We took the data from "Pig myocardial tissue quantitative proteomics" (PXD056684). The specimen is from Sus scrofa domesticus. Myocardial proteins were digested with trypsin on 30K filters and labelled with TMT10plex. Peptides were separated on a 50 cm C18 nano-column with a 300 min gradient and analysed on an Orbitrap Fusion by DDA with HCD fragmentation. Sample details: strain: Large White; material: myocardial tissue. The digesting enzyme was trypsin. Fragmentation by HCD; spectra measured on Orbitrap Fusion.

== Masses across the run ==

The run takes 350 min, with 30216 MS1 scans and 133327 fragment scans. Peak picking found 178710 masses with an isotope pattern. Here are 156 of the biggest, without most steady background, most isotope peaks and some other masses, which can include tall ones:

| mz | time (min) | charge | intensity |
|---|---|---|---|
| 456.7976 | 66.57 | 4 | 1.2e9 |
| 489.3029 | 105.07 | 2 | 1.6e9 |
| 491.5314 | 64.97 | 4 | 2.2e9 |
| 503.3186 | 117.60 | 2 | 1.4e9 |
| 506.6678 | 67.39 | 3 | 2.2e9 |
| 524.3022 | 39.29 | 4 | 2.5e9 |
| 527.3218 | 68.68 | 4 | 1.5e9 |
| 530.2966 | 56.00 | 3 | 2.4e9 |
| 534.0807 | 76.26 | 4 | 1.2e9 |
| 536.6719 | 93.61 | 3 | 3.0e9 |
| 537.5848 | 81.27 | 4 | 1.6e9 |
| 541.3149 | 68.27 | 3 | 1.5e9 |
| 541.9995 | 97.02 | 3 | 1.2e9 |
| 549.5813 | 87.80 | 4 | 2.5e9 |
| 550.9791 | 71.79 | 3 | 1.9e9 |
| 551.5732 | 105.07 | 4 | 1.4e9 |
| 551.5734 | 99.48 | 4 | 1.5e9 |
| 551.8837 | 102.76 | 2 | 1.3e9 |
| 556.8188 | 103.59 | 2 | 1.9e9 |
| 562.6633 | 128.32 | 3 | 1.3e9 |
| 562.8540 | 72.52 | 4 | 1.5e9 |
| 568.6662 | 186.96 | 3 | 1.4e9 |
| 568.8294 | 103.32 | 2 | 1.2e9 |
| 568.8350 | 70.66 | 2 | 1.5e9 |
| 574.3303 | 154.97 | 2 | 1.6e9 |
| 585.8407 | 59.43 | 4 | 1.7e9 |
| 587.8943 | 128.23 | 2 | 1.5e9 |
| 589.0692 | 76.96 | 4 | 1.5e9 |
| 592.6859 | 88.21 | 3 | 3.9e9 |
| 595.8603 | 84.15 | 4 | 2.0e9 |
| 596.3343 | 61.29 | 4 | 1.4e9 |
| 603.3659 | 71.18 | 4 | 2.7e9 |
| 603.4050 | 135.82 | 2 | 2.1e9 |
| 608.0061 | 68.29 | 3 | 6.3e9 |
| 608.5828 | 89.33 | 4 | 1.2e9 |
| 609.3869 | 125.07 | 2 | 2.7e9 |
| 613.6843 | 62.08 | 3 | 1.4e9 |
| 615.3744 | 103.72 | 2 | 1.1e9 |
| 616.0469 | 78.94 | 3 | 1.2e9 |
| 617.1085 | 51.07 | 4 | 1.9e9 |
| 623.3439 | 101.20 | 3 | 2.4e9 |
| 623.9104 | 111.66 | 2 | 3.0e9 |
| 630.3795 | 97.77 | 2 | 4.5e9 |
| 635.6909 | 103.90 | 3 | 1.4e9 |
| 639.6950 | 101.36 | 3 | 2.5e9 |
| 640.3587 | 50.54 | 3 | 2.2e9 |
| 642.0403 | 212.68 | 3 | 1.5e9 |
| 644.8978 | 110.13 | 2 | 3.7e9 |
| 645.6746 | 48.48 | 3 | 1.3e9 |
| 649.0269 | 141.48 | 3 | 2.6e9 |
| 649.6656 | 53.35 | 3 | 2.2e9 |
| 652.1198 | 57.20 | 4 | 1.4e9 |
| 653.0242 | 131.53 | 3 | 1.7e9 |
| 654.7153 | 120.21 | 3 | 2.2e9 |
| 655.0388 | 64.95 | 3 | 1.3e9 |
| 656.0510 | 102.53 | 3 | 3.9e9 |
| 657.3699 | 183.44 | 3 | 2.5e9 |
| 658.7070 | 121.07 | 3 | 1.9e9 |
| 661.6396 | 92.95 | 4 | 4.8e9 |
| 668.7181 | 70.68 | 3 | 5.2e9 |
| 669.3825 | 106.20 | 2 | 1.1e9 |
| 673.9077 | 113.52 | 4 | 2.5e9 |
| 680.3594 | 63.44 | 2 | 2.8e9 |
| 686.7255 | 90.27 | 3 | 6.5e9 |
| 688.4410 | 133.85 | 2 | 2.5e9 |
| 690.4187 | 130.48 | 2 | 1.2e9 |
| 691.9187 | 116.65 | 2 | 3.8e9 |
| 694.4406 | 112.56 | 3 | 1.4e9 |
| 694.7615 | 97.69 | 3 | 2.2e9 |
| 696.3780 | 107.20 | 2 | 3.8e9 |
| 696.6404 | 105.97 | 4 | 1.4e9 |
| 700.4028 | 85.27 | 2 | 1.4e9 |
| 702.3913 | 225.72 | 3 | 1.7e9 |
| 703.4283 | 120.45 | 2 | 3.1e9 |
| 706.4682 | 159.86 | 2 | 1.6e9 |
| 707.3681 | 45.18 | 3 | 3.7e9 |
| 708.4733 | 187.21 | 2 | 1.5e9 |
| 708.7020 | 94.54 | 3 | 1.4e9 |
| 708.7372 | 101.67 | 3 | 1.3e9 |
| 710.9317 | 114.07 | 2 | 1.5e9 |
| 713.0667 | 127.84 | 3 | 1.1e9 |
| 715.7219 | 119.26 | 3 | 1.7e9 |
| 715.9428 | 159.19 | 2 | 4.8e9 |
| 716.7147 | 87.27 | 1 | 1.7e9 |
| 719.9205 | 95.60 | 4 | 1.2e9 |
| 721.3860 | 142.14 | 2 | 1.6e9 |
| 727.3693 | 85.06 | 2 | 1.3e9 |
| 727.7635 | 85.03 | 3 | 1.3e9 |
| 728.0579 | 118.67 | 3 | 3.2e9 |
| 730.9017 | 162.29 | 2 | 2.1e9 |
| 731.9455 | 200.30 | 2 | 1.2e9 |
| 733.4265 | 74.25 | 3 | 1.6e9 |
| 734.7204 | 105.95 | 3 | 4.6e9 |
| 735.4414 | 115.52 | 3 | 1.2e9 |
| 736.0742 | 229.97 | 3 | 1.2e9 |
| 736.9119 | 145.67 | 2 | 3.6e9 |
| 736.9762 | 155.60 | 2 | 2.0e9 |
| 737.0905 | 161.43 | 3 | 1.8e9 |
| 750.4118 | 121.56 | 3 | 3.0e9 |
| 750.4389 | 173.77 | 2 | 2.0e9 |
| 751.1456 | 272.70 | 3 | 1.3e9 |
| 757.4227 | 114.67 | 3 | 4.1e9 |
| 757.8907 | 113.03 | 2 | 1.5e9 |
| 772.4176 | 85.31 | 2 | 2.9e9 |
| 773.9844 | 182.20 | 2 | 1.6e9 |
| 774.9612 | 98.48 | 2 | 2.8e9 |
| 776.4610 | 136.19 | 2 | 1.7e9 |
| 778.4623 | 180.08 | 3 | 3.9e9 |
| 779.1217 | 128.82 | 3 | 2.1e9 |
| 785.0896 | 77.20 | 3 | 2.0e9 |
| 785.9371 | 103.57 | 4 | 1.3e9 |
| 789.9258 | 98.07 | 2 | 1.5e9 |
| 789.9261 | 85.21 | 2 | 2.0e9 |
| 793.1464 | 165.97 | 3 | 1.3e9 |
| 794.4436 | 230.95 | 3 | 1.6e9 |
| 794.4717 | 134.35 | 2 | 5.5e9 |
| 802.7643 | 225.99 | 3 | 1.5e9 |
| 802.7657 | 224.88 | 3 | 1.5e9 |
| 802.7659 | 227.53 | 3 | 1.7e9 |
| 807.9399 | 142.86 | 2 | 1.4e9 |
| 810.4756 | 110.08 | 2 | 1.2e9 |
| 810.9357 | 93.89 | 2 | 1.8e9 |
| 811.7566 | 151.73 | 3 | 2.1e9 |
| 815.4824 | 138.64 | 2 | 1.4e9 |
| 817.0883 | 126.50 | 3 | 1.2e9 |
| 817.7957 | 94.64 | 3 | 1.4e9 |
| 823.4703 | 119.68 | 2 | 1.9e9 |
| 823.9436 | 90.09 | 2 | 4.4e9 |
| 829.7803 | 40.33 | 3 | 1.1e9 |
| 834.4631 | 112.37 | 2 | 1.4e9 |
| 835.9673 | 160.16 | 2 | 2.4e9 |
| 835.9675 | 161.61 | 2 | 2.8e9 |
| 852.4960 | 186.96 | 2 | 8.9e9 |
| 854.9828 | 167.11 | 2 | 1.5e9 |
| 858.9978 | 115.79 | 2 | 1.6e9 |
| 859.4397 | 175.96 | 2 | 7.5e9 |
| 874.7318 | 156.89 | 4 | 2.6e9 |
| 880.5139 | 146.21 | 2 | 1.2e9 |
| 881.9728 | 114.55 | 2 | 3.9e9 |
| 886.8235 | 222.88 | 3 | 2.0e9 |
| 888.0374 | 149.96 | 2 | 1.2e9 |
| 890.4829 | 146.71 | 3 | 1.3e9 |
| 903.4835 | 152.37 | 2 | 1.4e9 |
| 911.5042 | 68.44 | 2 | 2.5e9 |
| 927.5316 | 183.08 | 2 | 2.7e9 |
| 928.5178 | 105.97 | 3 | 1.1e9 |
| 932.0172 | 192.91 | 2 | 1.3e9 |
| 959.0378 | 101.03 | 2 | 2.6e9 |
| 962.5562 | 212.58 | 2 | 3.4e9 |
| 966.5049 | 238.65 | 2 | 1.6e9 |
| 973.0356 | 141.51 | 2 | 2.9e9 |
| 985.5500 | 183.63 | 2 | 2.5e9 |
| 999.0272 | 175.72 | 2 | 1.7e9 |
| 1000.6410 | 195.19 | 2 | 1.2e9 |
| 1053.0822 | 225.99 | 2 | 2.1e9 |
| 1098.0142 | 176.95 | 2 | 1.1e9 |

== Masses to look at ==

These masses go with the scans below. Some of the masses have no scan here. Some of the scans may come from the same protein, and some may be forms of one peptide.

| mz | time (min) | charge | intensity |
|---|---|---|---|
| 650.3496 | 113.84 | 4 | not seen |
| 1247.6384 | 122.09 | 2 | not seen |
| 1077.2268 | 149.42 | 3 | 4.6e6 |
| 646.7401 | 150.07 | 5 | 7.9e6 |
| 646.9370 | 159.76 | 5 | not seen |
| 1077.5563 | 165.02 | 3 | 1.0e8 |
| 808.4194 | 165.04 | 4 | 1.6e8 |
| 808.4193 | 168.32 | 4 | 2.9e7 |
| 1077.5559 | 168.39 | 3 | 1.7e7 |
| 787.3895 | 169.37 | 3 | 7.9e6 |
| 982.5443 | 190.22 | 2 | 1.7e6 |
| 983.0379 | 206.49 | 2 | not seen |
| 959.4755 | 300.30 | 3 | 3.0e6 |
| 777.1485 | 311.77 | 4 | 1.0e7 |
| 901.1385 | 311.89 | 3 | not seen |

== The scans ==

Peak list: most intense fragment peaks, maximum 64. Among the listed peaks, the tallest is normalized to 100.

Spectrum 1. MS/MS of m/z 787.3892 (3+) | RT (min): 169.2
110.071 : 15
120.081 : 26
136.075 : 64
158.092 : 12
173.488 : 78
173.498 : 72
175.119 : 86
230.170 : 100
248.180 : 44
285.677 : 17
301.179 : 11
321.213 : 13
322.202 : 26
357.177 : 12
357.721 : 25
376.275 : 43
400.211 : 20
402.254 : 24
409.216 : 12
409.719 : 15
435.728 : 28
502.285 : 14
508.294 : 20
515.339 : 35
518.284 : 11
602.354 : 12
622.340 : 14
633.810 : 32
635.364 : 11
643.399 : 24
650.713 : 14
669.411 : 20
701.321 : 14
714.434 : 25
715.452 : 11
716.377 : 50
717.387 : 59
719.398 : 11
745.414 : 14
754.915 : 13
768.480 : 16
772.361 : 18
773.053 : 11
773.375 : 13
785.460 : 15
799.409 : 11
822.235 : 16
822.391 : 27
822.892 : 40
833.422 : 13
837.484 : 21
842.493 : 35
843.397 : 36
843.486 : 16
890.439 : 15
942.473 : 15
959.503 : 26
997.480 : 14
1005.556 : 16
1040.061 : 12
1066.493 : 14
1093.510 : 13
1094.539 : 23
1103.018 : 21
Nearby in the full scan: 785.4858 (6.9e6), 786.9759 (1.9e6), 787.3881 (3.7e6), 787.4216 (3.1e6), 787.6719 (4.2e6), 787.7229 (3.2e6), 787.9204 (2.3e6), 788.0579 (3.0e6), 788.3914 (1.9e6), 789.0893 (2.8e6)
Ion assignments: 175.12: y1, 717.39: y6, 1094.54: y9, 701.32: y12++, 772.36: y14++, 822.89: y15++, 502.29: b4, 716.38: b6, 959.50: b9, 158.09: y1-NH3, 799.41: b7-H2O, 136.08: imm. Y, 230.17: tag ion
Interpretation: (tmt)-GTGGVDTAAVADVYDISNIDR + a sodium ion in place of a proton (+21.982 Da) (site open) (0.40)
Source protein: Creatine kinase S-type, mitochondrial (CKMT2, A0A8D0TDG9), if the peptide is right

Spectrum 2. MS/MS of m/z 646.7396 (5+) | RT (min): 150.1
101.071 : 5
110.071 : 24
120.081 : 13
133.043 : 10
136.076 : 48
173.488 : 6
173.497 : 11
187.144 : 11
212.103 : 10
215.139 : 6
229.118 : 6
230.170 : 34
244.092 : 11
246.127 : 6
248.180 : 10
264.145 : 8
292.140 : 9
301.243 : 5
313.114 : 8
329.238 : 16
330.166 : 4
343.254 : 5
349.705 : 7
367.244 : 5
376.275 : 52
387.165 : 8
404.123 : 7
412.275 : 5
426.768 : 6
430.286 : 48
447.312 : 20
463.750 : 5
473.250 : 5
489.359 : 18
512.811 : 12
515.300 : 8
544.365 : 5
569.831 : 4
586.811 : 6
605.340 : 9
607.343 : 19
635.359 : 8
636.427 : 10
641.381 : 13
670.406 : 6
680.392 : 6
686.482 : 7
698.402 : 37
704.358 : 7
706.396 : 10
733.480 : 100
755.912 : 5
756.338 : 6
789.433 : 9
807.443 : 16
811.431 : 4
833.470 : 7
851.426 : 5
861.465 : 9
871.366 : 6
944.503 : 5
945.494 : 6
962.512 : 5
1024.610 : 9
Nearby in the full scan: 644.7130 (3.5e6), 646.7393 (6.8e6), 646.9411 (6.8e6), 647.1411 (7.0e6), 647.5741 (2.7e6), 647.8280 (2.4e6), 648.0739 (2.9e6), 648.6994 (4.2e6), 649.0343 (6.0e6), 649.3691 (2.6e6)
Ion assignments: 376.28: y1, 489.36: y2, 636.43: y3, 733.48: y4, 367.24: y4++, 1024.61: y7, 512.81: y7++, 569.83: y8++, 755.91: y12++, 329.24: b1, 430.29: b2, 641.38: b4, 698.40: b5, 861.47: b6, 962.51: b7, 811.43: y13-NH3++, 412.28: b2-H2O, 680.39: b5-H2O, 944.50: b7-H2O, 945.49: b7-NH3, 301.24: a1, 670.41: a5, 833.47: a6, 187.14: internal TL-CO, 212.10: internal PN, 215.14: internal TL, 229.12: internal LD, 244.09: internal DQ, 292.14: internal PGH, 330.17: internal TLD, 404.12: internal DQC(cam), 101.07: imm. Q, 110.07: imm. H, 120.08: imm. F, 133.04: imm. C(cam), 136.08: imm. Y, 230.17: tag ion
Interpretation: (tmt)-VTPNGYTLDQC(cam)IQTGVDNPGHPFIK(tmt) (0.99)
Source protein: Creatine kinase S-type, mitochondrial (CKMT2, A0A8D0TDG9)

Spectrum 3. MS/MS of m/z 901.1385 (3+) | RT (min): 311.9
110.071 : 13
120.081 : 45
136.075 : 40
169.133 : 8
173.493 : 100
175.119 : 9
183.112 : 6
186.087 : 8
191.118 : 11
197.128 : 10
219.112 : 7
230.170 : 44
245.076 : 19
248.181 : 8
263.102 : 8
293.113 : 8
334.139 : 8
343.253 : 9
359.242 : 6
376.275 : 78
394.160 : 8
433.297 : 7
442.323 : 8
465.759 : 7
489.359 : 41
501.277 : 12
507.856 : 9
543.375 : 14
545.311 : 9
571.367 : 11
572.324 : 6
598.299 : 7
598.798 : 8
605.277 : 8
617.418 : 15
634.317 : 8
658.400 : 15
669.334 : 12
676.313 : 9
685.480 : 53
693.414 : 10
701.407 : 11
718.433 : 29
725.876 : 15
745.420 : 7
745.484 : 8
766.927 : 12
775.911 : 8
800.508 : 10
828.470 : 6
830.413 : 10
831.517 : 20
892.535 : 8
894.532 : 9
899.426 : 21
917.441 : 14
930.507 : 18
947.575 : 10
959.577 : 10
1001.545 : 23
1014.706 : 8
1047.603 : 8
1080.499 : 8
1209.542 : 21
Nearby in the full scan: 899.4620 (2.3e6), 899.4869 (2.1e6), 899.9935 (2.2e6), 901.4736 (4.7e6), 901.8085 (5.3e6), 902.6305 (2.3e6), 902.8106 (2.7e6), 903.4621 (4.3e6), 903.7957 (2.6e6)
Ion assignments: 376.28: y1, 489.36: y2, 685.48: y4, 800.51: y5, 947.58: y6, 572.32: b4, 830.41: b6, 917.44: b7, 1080.50: b8, 1209.54: b9, 899.43: b7-H2O, 334.14: internal FAD, 120.08: imm. F, 136.08: imm. Y, 230.17: tag ion
Interpretation: (tmt)-VAGDEESYEVFADLFDPVIK(tmt) (0.99)
Source protein: Creatine kinase S-type, mitochondrial (CKMT2, A0A8D0TDG9)

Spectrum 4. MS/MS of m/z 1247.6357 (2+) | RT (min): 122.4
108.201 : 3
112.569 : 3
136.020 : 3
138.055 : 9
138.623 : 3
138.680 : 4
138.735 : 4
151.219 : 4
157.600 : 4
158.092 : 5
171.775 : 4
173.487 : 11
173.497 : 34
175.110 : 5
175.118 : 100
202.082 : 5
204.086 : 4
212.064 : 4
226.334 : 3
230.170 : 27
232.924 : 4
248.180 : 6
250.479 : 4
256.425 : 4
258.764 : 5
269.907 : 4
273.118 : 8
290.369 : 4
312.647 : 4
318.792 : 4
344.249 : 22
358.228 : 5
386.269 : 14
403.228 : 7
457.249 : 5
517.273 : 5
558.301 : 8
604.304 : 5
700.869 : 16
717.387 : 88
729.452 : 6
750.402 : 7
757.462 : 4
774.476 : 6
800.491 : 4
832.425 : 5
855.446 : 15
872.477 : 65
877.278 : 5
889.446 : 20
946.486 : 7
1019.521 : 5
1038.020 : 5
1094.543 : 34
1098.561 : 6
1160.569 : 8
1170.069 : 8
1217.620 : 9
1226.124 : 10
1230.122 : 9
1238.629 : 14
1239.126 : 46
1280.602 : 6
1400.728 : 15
Ion assignments: 175.12: y1, 403.23: y3, 517.27: y4, 604.30: y5, 717.39: y6, 1094.54: y9, 1280.60: y11, 386.27: b1, 872.48: b7, 1400.73: b13, 700.87: b13++, 750.40: b14++, 889.45: b16++, 158.09: y1-NH3, 273.12: y2-NH3, 855.45: b7-NH3, 1098.56: b10-NH3, 1038.02: b19-NH3++, 1238.63: parent-H2O++, 1239.13: parent-NH3++, 202.08: internal SN, 230.17: tag ion
Interpretation: (tmt)-RGTGGVDTAAVADVYDISNIDR (0.99)
Source protein: Creatine kinase S-type, mitochondrial (CKMT2, A0A8D0TDG9)

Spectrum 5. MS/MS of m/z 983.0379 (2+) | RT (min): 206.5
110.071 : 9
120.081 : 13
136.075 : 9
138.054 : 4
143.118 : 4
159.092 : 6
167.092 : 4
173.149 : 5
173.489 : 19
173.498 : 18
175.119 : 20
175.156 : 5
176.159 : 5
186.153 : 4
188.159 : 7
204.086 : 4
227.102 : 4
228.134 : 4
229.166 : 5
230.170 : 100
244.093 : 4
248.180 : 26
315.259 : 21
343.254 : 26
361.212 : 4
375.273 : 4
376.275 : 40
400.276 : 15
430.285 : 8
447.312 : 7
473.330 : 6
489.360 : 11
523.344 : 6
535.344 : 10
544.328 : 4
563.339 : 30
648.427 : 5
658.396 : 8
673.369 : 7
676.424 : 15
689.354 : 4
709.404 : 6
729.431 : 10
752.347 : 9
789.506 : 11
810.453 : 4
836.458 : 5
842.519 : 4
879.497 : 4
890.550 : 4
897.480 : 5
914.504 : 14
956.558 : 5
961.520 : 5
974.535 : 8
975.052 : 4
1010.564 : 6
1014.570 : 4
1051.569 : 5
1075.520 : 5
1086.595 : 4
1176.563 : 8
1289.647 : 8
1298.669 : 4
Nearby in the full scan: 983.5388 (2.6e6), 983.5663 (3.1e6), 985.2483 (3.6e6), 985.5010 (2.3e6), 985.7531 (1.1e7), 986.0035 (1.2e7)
Ion assignments: 175.12: y1, 1075.52: y10, 1176.56: y11, 1289.65: y12, 343.25: b1, 400.28: b2, 563.34: b3, 676.42: b4, 789.51: b5, 890.55: b6, 897.48: y9-H2O, 315.26: a1, 535.34: a3, 648.43: a4, 136.08: imm. Y, 230.17: tag ion
Interpretation: (tmt)-LGYILTC(cam)PSN(deam)LGTGLR (0.25)
Source protein: Creatine kinase S-type, mitochondrial (CKMT2, A0A8D0TDG9) (or a close relative), if the peptide is right

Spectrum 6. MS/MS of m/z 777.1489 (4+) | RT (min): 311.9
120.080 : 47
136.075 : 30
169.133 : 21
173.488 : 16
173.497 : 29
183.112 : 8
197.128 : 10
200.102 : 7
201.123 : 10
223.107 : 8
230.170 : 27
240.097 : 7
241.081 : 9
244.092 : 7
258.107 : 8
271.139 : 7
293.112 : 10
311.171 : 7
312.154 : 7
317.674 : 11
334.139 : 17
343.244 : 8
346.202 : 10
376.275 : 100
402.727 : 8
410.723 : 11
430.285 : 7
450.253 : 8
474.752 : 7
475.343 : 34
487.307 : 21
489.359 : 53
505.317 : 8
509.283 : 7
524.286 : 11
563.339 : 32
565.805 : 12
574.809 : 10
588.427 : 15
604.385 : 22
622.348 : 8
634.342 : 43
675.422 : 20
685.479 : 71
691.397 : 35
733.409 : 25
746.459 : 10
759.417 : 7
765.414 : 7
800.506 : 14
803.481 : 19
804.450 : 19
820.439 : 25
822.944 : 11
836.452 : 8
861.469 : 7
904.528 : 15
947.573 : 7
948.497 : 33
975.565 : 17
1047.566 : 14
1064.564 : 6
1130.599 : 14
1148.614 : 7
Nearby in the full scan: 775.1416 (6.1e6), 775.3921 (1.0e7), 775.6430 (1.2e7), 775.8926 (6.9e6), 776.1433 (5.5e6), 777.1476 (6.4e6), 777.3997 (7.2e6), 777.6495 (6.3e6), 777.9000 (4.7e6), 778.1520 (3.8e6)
Against scan 3, this peptide measures about 404.17 Da heavier. Shared peaks include that scan's y1, y2, y4, y5 and y6.
Ion assignments: 376.28: y1, 489.36: y2, 588.43: y3, 685.48: y4, 343.24: y4++, 800.51: y5, 947.57: y6, 430.29: b2, 487.31: b3, 634.34: b4, 733.41: b5, 804.45: b6, 861.47: b7, 169.13: internal PV-CO, 197.13: internal PV, 244.09: internal AGD, 293.11: internal YE, 312.15: internal DPV, 334.14: internal FAD, 120.08: imm. F, 136.08: imm. Y, 230.17: tag ion
Interpretation: (tmt)-TVGM(ox)VAGDEESYEVFADLFDPVIK(tmt) (0.99)
Source protein: Creatine kinase S-type, mitochondrial (CKMT2, A0A8D0TDG9)

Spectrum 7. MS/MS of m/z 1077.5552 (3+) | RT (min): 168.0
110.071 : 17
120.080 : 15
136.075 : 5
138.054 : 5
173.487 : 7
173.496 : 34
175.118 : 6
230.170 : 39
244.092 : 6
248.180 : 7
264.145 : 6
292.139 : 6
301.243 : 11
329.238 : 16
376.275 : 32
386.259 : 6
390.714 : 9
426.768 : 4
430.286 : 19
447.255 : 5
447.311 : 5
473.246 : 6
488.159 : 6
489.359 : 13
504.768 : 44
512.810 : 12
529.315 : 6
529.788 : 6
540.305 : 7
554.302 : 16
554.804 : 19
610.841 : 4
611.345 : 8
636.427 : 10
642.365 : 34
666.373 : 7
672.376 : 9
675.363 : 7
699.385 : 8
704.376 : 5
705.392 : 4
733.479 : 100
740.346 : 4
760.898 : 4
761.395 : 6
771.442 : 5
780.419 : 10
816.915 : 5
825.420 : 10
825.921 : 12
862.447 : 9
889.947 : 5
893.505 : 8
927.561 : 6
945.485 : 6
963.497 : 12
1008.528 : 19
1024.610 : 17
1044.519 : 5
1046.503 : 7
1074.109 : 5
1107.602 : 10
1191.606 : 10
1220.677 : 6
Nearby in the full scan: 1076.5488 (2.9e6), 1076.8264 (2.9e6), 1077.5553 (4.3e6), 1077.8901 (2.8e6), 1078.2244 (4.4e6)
Against scan 2, the neutral mass is about 0.98 Da heavier. Recurring here: that scan's b1, b2, y1, y2, y3, y4, y7 and y7++. Moved by the same mass: scan 2's b4 to 642.37, b5 to 699.39, b6 to 862.45, b7 to 963.50.
Ion assignments: 376.28: y1, 489.36: y2, 636.43: y3, 733.48: y4, 927.56: y6, 1024.61: y7, 512.81: y7++, 705.39: y11++, 329.24: b1, 430.29: b2, 642.37: b4, 699.39: b5, 862.45: b6, 963.50: b7, 1191.61: b9, 945.49: b7-H2O, 301.24: a1, 244.09: internal DQ, 292.14: internal PGH, 110.07: imm. H, 120.08: imm. F, 136.08: imm. Y, 230.17: tag ion
Interpretation: (tmt)-VTPN(deam)GYTLDQC(cam)IQTGVDNPGHPFIK(tmt) (0.98)
Source protein: Creatine kinase S-type, mitochondrial (CKMT2, A0A8D0TDG9)

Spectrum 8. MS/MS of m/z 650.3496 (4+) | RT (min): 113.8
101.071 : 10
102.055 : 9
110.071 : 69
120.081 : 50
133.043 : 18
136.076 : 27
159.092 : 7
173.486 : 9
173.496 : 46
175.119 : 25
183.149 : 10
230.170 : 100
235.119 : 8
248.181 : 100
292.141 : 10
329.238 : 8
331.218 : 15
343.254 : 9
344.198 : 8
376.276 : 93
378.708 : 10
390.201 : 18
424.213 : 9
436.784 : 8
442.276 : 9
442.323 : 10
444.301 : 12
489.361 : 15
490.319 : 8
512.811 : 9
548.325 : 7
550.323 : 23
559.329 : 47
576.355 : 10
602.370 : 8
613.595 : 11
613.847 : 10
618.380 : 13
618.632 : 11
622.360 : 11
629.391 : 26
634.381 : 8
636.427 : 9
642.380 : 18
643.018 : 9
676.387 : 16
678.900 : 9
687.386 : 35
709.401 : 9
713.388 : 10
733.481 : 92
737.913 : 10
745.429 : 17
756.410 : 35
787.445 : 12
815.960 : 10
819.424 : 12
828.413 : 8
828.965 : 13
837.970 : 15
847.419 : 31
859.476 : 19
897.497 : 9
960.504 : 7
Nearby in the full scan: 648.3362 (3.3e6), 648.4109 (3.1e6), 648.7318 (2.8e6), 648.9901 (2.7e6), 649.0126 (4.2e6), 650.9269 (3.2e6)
Relative to scan 2, the neutral mass is about 631.29 Da lighter. Recurring here: that scan's y1, y2, y3, y4 and y7++. Moved by the same mass: scan 2's b7 to 331.22 (b1 here).
Ion assignments: 376.28: y1, 489.36: y2, 636.43: y3, 733.48: y4, 512.81: y7++, 331.22: b1, 444.30: b2, 559.33: b3, 687.39: b4, 847.42: b5, 960.50: b6, 819.42: a5, 292.14: internal PGH, 101.07: imm. Q, 110.07: imm. H, 120.08: imm. F, 133.04: imm. C(cam), 230.17: tag ion
Interpretation: (tmt)-TLDQC(cam)IQTGVDNPGHPFIK(tmt) (0.99)
Source protein: Creatine kinase S-type, mitochondrial (CKMT2, A0A8D0TDG9)

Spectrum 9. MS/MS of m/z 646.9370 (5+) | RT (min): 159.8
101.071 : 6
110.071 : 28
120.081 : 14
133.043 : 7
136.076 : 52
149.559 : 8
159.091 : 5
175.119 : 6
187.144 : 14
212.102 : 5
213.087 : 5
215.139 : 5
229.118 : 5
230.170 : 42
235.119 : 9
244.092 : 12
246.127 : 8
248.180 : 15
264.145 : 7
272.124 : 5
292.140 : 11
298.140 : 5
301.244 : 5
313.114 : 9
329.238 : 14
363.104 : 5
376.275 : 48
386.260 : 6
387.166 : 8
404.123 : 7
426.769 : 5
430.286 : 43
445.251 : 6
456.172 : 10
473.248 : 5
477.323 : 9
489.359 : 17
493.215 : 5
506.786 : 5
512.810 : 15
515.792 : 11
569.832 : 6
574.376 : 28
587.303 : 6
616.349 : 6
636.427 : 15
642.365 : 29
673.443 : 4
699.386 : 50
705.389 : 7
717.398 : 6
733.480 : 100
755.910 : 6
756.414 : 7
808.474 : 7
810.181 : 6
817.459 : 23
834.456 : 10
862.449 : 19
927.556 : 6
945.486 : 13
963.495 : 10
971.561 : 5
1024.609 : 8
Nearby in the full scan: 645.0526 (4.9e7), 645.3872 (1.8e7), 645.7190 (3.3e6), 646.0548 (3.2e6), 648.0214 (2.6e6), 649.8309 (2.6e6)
The same neutral mass as scan 7, at another charge, but 8 min earlier. Recurring here: that scan's y1, y2, y3, y4, y6, y7, y7++ and y11++.
Ion assignments: 376.28: y1, 489.36: y2, 636.43: y3, 733.48: y4, 927.56: y6, 1024.61: y7, 512.81: y7++, 569.83: y8++, 705.39: y11++, 755.91: y12++, 329.24: b1, 430.29: b2, 642.37: b4, 699.39: b5, 862.45: b6, 963.50: b7, 945.49: b7-H2O, 301.24: a1, 834.46: a6, 187.14: internal TL-CO, 212.10: internal NP, 213.09: internal PN(deam), 215.14: internal TL, 229.12: internal LD, 235.12: internal HP, 244.09: internal DQ, 272.12: internal GVD, 292.14: internal PGH, 404.12: internal DQC(cam), 101.07: imm. Q, 110.07: imm. H, 120.08: imm. F, 133.04: imm. C(cam), 136.08: imm. Y, 230.17: tag ion, 756.41: y12++ M+1
Interpretation: (tmt)-VTPN(deam)GYTLDQC(cam)IQTGVDNPGHPFIK(tmt) (0.95)
Source protein: Creatine kinase S-type, mitochondrial (CKMT2, A0A8D0TDG9)

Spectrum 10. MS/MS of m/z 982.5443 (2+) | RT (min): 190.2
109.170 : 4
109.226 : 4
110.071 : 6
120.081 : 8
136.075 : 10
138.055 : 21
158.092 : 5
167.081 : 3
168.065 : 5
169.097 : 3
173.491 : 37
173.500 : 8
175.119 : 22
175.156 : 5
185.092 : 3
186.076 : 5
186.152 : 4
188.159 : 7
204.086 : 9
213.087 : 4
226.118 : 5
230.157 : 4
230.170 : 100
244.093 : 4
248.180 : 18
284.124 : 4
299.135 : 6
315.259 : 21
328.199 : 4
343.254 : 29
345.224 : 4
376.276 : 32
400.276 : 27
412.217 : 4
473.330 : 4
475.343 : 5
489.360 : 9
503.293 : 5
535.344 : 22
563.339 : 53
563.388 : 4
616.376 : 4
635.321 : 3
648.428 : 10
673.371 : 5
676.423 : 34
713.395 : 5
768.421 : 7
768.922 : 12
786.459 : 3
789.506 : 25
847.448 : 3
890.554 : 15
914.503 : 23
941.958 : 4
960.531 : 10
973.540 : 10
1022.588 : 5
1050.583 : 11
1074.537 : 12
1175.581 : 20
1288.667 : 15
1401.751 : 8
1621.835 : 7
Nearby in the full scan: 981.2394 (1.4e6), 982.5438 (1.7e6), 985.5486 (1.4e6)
Ion assignments: 175.12: y1, 345.22: y3, 503.29: y5, 616.38: y6, 914.50: y9, 1074.54: y10, 1175.58: y11, 1288.67: y12, 1401.75: y13, 1621.84: y15, 343.25: b1, 400.28: b2, 563.34: b3, 676.42: b4, 789.51: b5, 890.55: b6, 1050.58: b7, 158.09: y1-NH3, 328.20: y3-NH3, 713.40: y7-NH3, 315.26: a1, 535.34: a3, 648.43: a4, 1022.59: a7, 973.54: parent-H2O++, 167.08: internal PS-H2O, 185.09: internal PS, 299.14: internal PSN, 412.22: internal PSNL, 136.08: imm. Y, 230.17: tag ion
Interpretation: (tmt)-LGYILTC(cam)PSNLGTGLR (0.99)
Source protein: Creatine kinase S-type, mitochondrial (CKMT2, A0A8D0TDG9) (or a close relative)

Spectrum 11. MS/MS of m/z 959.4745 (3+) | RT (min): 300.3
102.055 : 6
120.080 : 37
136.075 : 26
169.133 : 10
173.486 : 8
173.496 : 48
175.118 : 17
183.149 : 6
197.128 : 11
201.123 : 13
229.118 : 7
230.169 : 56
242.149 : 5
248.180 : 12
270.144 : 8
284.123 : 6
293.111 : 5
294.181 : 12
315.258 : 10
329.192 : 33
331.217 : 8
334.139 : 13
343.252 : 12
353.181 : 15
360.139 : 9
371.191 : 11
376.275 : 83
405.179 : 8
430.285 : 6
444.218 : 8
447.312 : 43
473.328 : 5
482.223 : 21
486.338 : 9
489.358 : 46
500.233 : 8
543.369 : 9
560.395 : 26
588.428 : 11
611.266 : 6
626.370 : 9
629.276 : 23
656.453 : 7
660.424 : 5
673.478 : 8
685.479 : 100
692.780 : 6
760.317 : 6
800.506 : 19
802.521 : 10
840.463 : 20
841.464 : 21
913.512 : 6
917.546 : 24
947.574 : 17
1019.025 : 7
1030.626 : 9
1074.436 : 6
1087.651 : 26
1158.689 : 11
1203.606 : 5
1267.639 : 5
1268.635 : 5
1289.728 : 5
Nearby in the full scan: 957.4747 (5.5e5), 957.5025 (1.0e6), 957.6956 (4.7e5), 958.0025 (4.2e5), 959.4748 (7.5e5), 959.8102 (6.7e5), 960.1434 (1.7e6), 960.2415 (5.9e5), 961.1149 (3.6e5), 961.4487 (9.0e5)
Relative to scan 6, the neutral mass is about 229.16 Da lighter. Shared peaks include scan 6's y1, y2, y3, y4, y5 and y6. Shifted by that mass: scan 6's b2 to 201.12, b4 to 405.18.
Ion assignments: 376.28: y1, 489.36: y2, 588.43: y3, 685.48: y4, 800.51: y5, 947.57: y6, 201.12: b2, 405.18: b4, 1074.44: b11-H2O, 334.14: internal FAD, 102.06: imm. E, 120.08: imm. F, 136.08: imm. Y, 230.17: tag ion
Interpretation: TVGM(ox)VAGDEESYEVFADLFDPVIK(tmt) (0.90)
Source protein: Creatine kinase S-type, mitochondrial (CKMT2, A0A8D0TDG9)

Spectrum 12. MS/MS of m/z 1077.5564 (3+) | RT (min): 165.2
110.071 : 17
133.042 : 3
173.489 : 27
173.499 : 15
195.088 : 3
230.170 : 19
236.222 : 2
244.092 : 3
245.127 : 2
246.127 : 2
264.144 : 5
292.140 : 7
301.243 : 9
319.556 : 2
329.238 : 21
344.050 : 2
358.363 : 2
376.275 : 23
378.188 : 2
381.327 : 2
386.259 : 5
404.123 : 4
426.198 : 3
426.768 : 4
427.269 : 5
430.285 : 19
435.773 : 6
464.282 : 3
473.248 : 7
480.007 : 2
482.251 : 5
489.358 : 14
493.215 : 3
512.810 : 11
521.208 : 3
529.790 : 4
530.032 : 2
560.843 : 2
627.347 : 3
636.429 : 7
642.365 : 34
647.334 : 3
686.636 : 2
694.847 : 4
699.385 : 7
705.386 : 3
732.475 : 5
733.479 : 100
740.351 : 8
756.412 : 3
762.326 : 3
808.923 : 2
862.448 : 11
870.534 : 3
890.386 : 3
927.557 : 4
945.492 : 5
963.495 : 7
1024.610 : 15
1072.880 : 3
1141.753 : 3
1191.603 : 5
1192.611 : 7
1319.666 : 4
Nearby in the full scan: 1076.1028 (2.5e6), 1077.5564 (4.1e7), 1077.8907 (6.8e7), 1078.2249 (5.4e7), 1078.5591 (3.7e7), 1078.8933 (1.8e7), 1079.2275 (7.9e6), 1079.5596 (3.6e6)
The same neutral mass as scan 9, in a different charge state, but 5 min later. Recurring here: that scan's y1, y2, y3, y4, y6, y7, y7++ and y11++.
Ion assignments: 376.28: y1, 489.36: y2, 636.43: y3, 733.48: y4, 870.53: y5, 435.77: y5++, 927.56: y6, 464.28: y6++, 1024.61: y7, 512.81: y7++, 627.35: y9++, 705.39: y11++, 329.24: b1, 430.29: b2, 642.37: b4, 699.39: b5, 862.45: b6, 963.50: b7, 1191.60: b9, 1319.67: b10, 945.49: b7-H2O, 301.24: a1, 195.09: internal GH, 244.09: internal DQ, 245.13: internal PF, 292.14: internal PGH, 404.12: internal DQC(cam), 426.20: internal VDNP, 110.07: imm. H, 133.04: imm. C(cam), 230.17: tag ion, 1192.61: b9 M+1
Interpretation: (tmt)-VTPN(deam)GYTLDQC(cam)IQTGVDNPGHPFIK(tmt) (0.98)
Source protein: Creatine kinase S-type, mitochondrial (CKMT2, A0A8D0TDG9)

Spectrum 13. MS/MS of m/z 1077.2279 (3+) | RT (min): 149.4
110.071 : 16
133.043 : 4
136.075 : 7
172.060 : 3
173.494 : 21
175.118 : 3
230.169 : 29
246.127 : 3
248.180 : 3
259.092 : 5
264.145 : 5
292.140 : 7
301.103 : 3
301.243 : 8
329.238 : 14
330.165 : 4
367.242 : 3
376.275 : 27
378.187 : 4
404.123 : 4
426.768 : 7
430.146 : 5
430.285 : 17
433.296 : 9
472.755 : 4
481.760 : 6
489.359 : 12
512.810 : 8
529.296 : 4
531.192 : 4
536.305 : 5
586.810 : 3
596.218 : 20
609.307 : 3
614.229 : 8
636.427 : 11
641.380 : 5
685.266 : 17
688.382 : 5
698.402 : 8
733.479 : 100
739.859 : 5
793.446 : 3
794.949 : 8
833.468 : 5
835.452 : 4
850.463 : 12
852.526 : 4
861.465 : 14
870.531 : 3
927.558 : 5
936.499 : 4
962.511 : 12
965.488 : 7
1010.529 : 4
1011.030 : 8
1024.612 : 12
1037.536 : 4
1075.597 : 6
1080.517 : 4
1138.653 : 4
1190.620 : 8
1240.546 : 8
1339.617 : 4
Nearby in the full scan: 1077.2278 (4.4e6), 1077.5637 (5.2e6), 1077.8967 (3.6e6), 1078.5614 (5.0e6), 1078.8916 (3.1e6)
The same neutral mass as scan 2, at another charge. Shared peaks include that scan's b7, y1, y2, y3, y4, y4++, y7 and y7++.
Ion assignments: 376.28: y1, 489.36: y2, 636.43: y3, 733.48: y4, 367.24: y4++, 870.53: y5, 927.56: y6, 1024.61: y7, 512.81: y7++, 1138.65: y8, 329.24: b1, 430.29: b2, 641.38: b4, 698.40: b5, 861.47: b6, 962.51: b7, 1075.60: b8, 1190.62: b9, 301.24: a1, 833.47: a6, 292.14: internal PGH, 330.17: internal TLD, 404.12: internal DQC(cam), 110.07: imm. H, 133.04: imm. C(cam), 136.08: imm. Y, 230.17: tag ion
Interpretation: (tmt)-VTPNGYTLDQC(cam)IQTGVDNPGHPFIK(tmt) (0.99)
Source protein: Creatine kinase S-type, mitochondrial (CKMT2, A0A8D0TDG9)

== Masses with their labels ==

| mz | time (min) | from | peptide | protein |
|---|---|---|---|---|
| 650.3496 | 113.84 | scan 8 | (tmt)-TLDQC(cam)IQTGVDNPGHPFIK(tmt) | CKMT2 |
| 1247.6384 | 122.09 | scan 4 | (tmt)-RGTGGVDTAAVADVYDISNIDR | CKMT2 |
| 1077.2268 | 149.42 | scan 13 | (tmt)-VTPNGYTLDQC(cam)IQTGVDNPGHPFIK(tmt) | CKMT2 |
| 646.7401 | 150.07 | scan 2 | (tmt)-VTPNGYTLDQC(cam)IQTGVDNPGHPFIK(tmt) | CKMT2 |
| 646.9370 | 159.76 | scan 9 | (tmt)-VTPN(deam)GYTLDQC(cam)IQTGVDNPGHPFIK(tmt) | CKMT2 |
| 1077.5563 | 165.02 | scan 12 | (tmt)-VTPN(deam)GYTLDQC(cam)IQTGVDNPGHPFIK(tmt) | CKMT2 |
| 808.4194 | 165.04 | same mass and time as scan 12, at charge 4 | (tmt)-VTPN(deam)GYTLDQC(cam)IQTGVDNPGHPFIK(tmt) | CKMT2 |
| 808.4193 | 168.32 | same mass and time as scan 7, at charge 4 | (tmt)-VTPN(deam)GYTLDQC(cam)IQTGVDNPGHPFIK(tmt) | CKMT2 |
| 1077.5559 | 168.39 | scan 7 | (tmt)-VTPN(deam)GYTLDQC(cam)IQTGVDNPGHPFIK(tmt) | CKMT2 |
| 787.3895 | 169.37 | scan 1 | (tmt)-GTGGVDTAAVADVYDISNIDR with a sodium ion in place of a proton (+21.982 Da) (unlocalised) (only a guess) | CKMT2, if the peptide is right |
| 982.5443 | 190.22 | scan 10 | (tmt)-LGYILTC(cam)PSNLGTGLR | CKMT2 (or a close relative) |
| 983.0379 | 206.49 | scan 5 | (tmt)-LGYILTC(cam)PSN(deam)LGTGLR (only a guess) | CKMT2 (or a close relative), if the peptide is right |
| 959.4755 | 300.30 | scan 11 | TVGM(ox)VAGDEESYEVFADLFDPVIK(tmt) | CKMT2 |
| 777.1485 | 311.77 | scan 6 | (tmt)-TVGM(ox)VAGDEESYEVFADLFDPVIK(tmt) | CKMT2 |
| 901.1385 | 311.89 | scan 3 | (tmt)-VAGDEESYEVFADLFDPVIK(tmt) | CKMT2 |

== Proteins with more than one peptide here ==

- Scans 2, 3, 4, 6, 7, 8, 9, 10, 11, 12 and 13: 6 peptides of Creatine kinase S-type, mitochondrial (CKMT2, A0A8D0TDG9). These scans cover residues 156-204, 387-402 and 430-451 of its 493 residues. 1 of the peptides could also come from a close relative. Scans 1 and 5 may belong here too.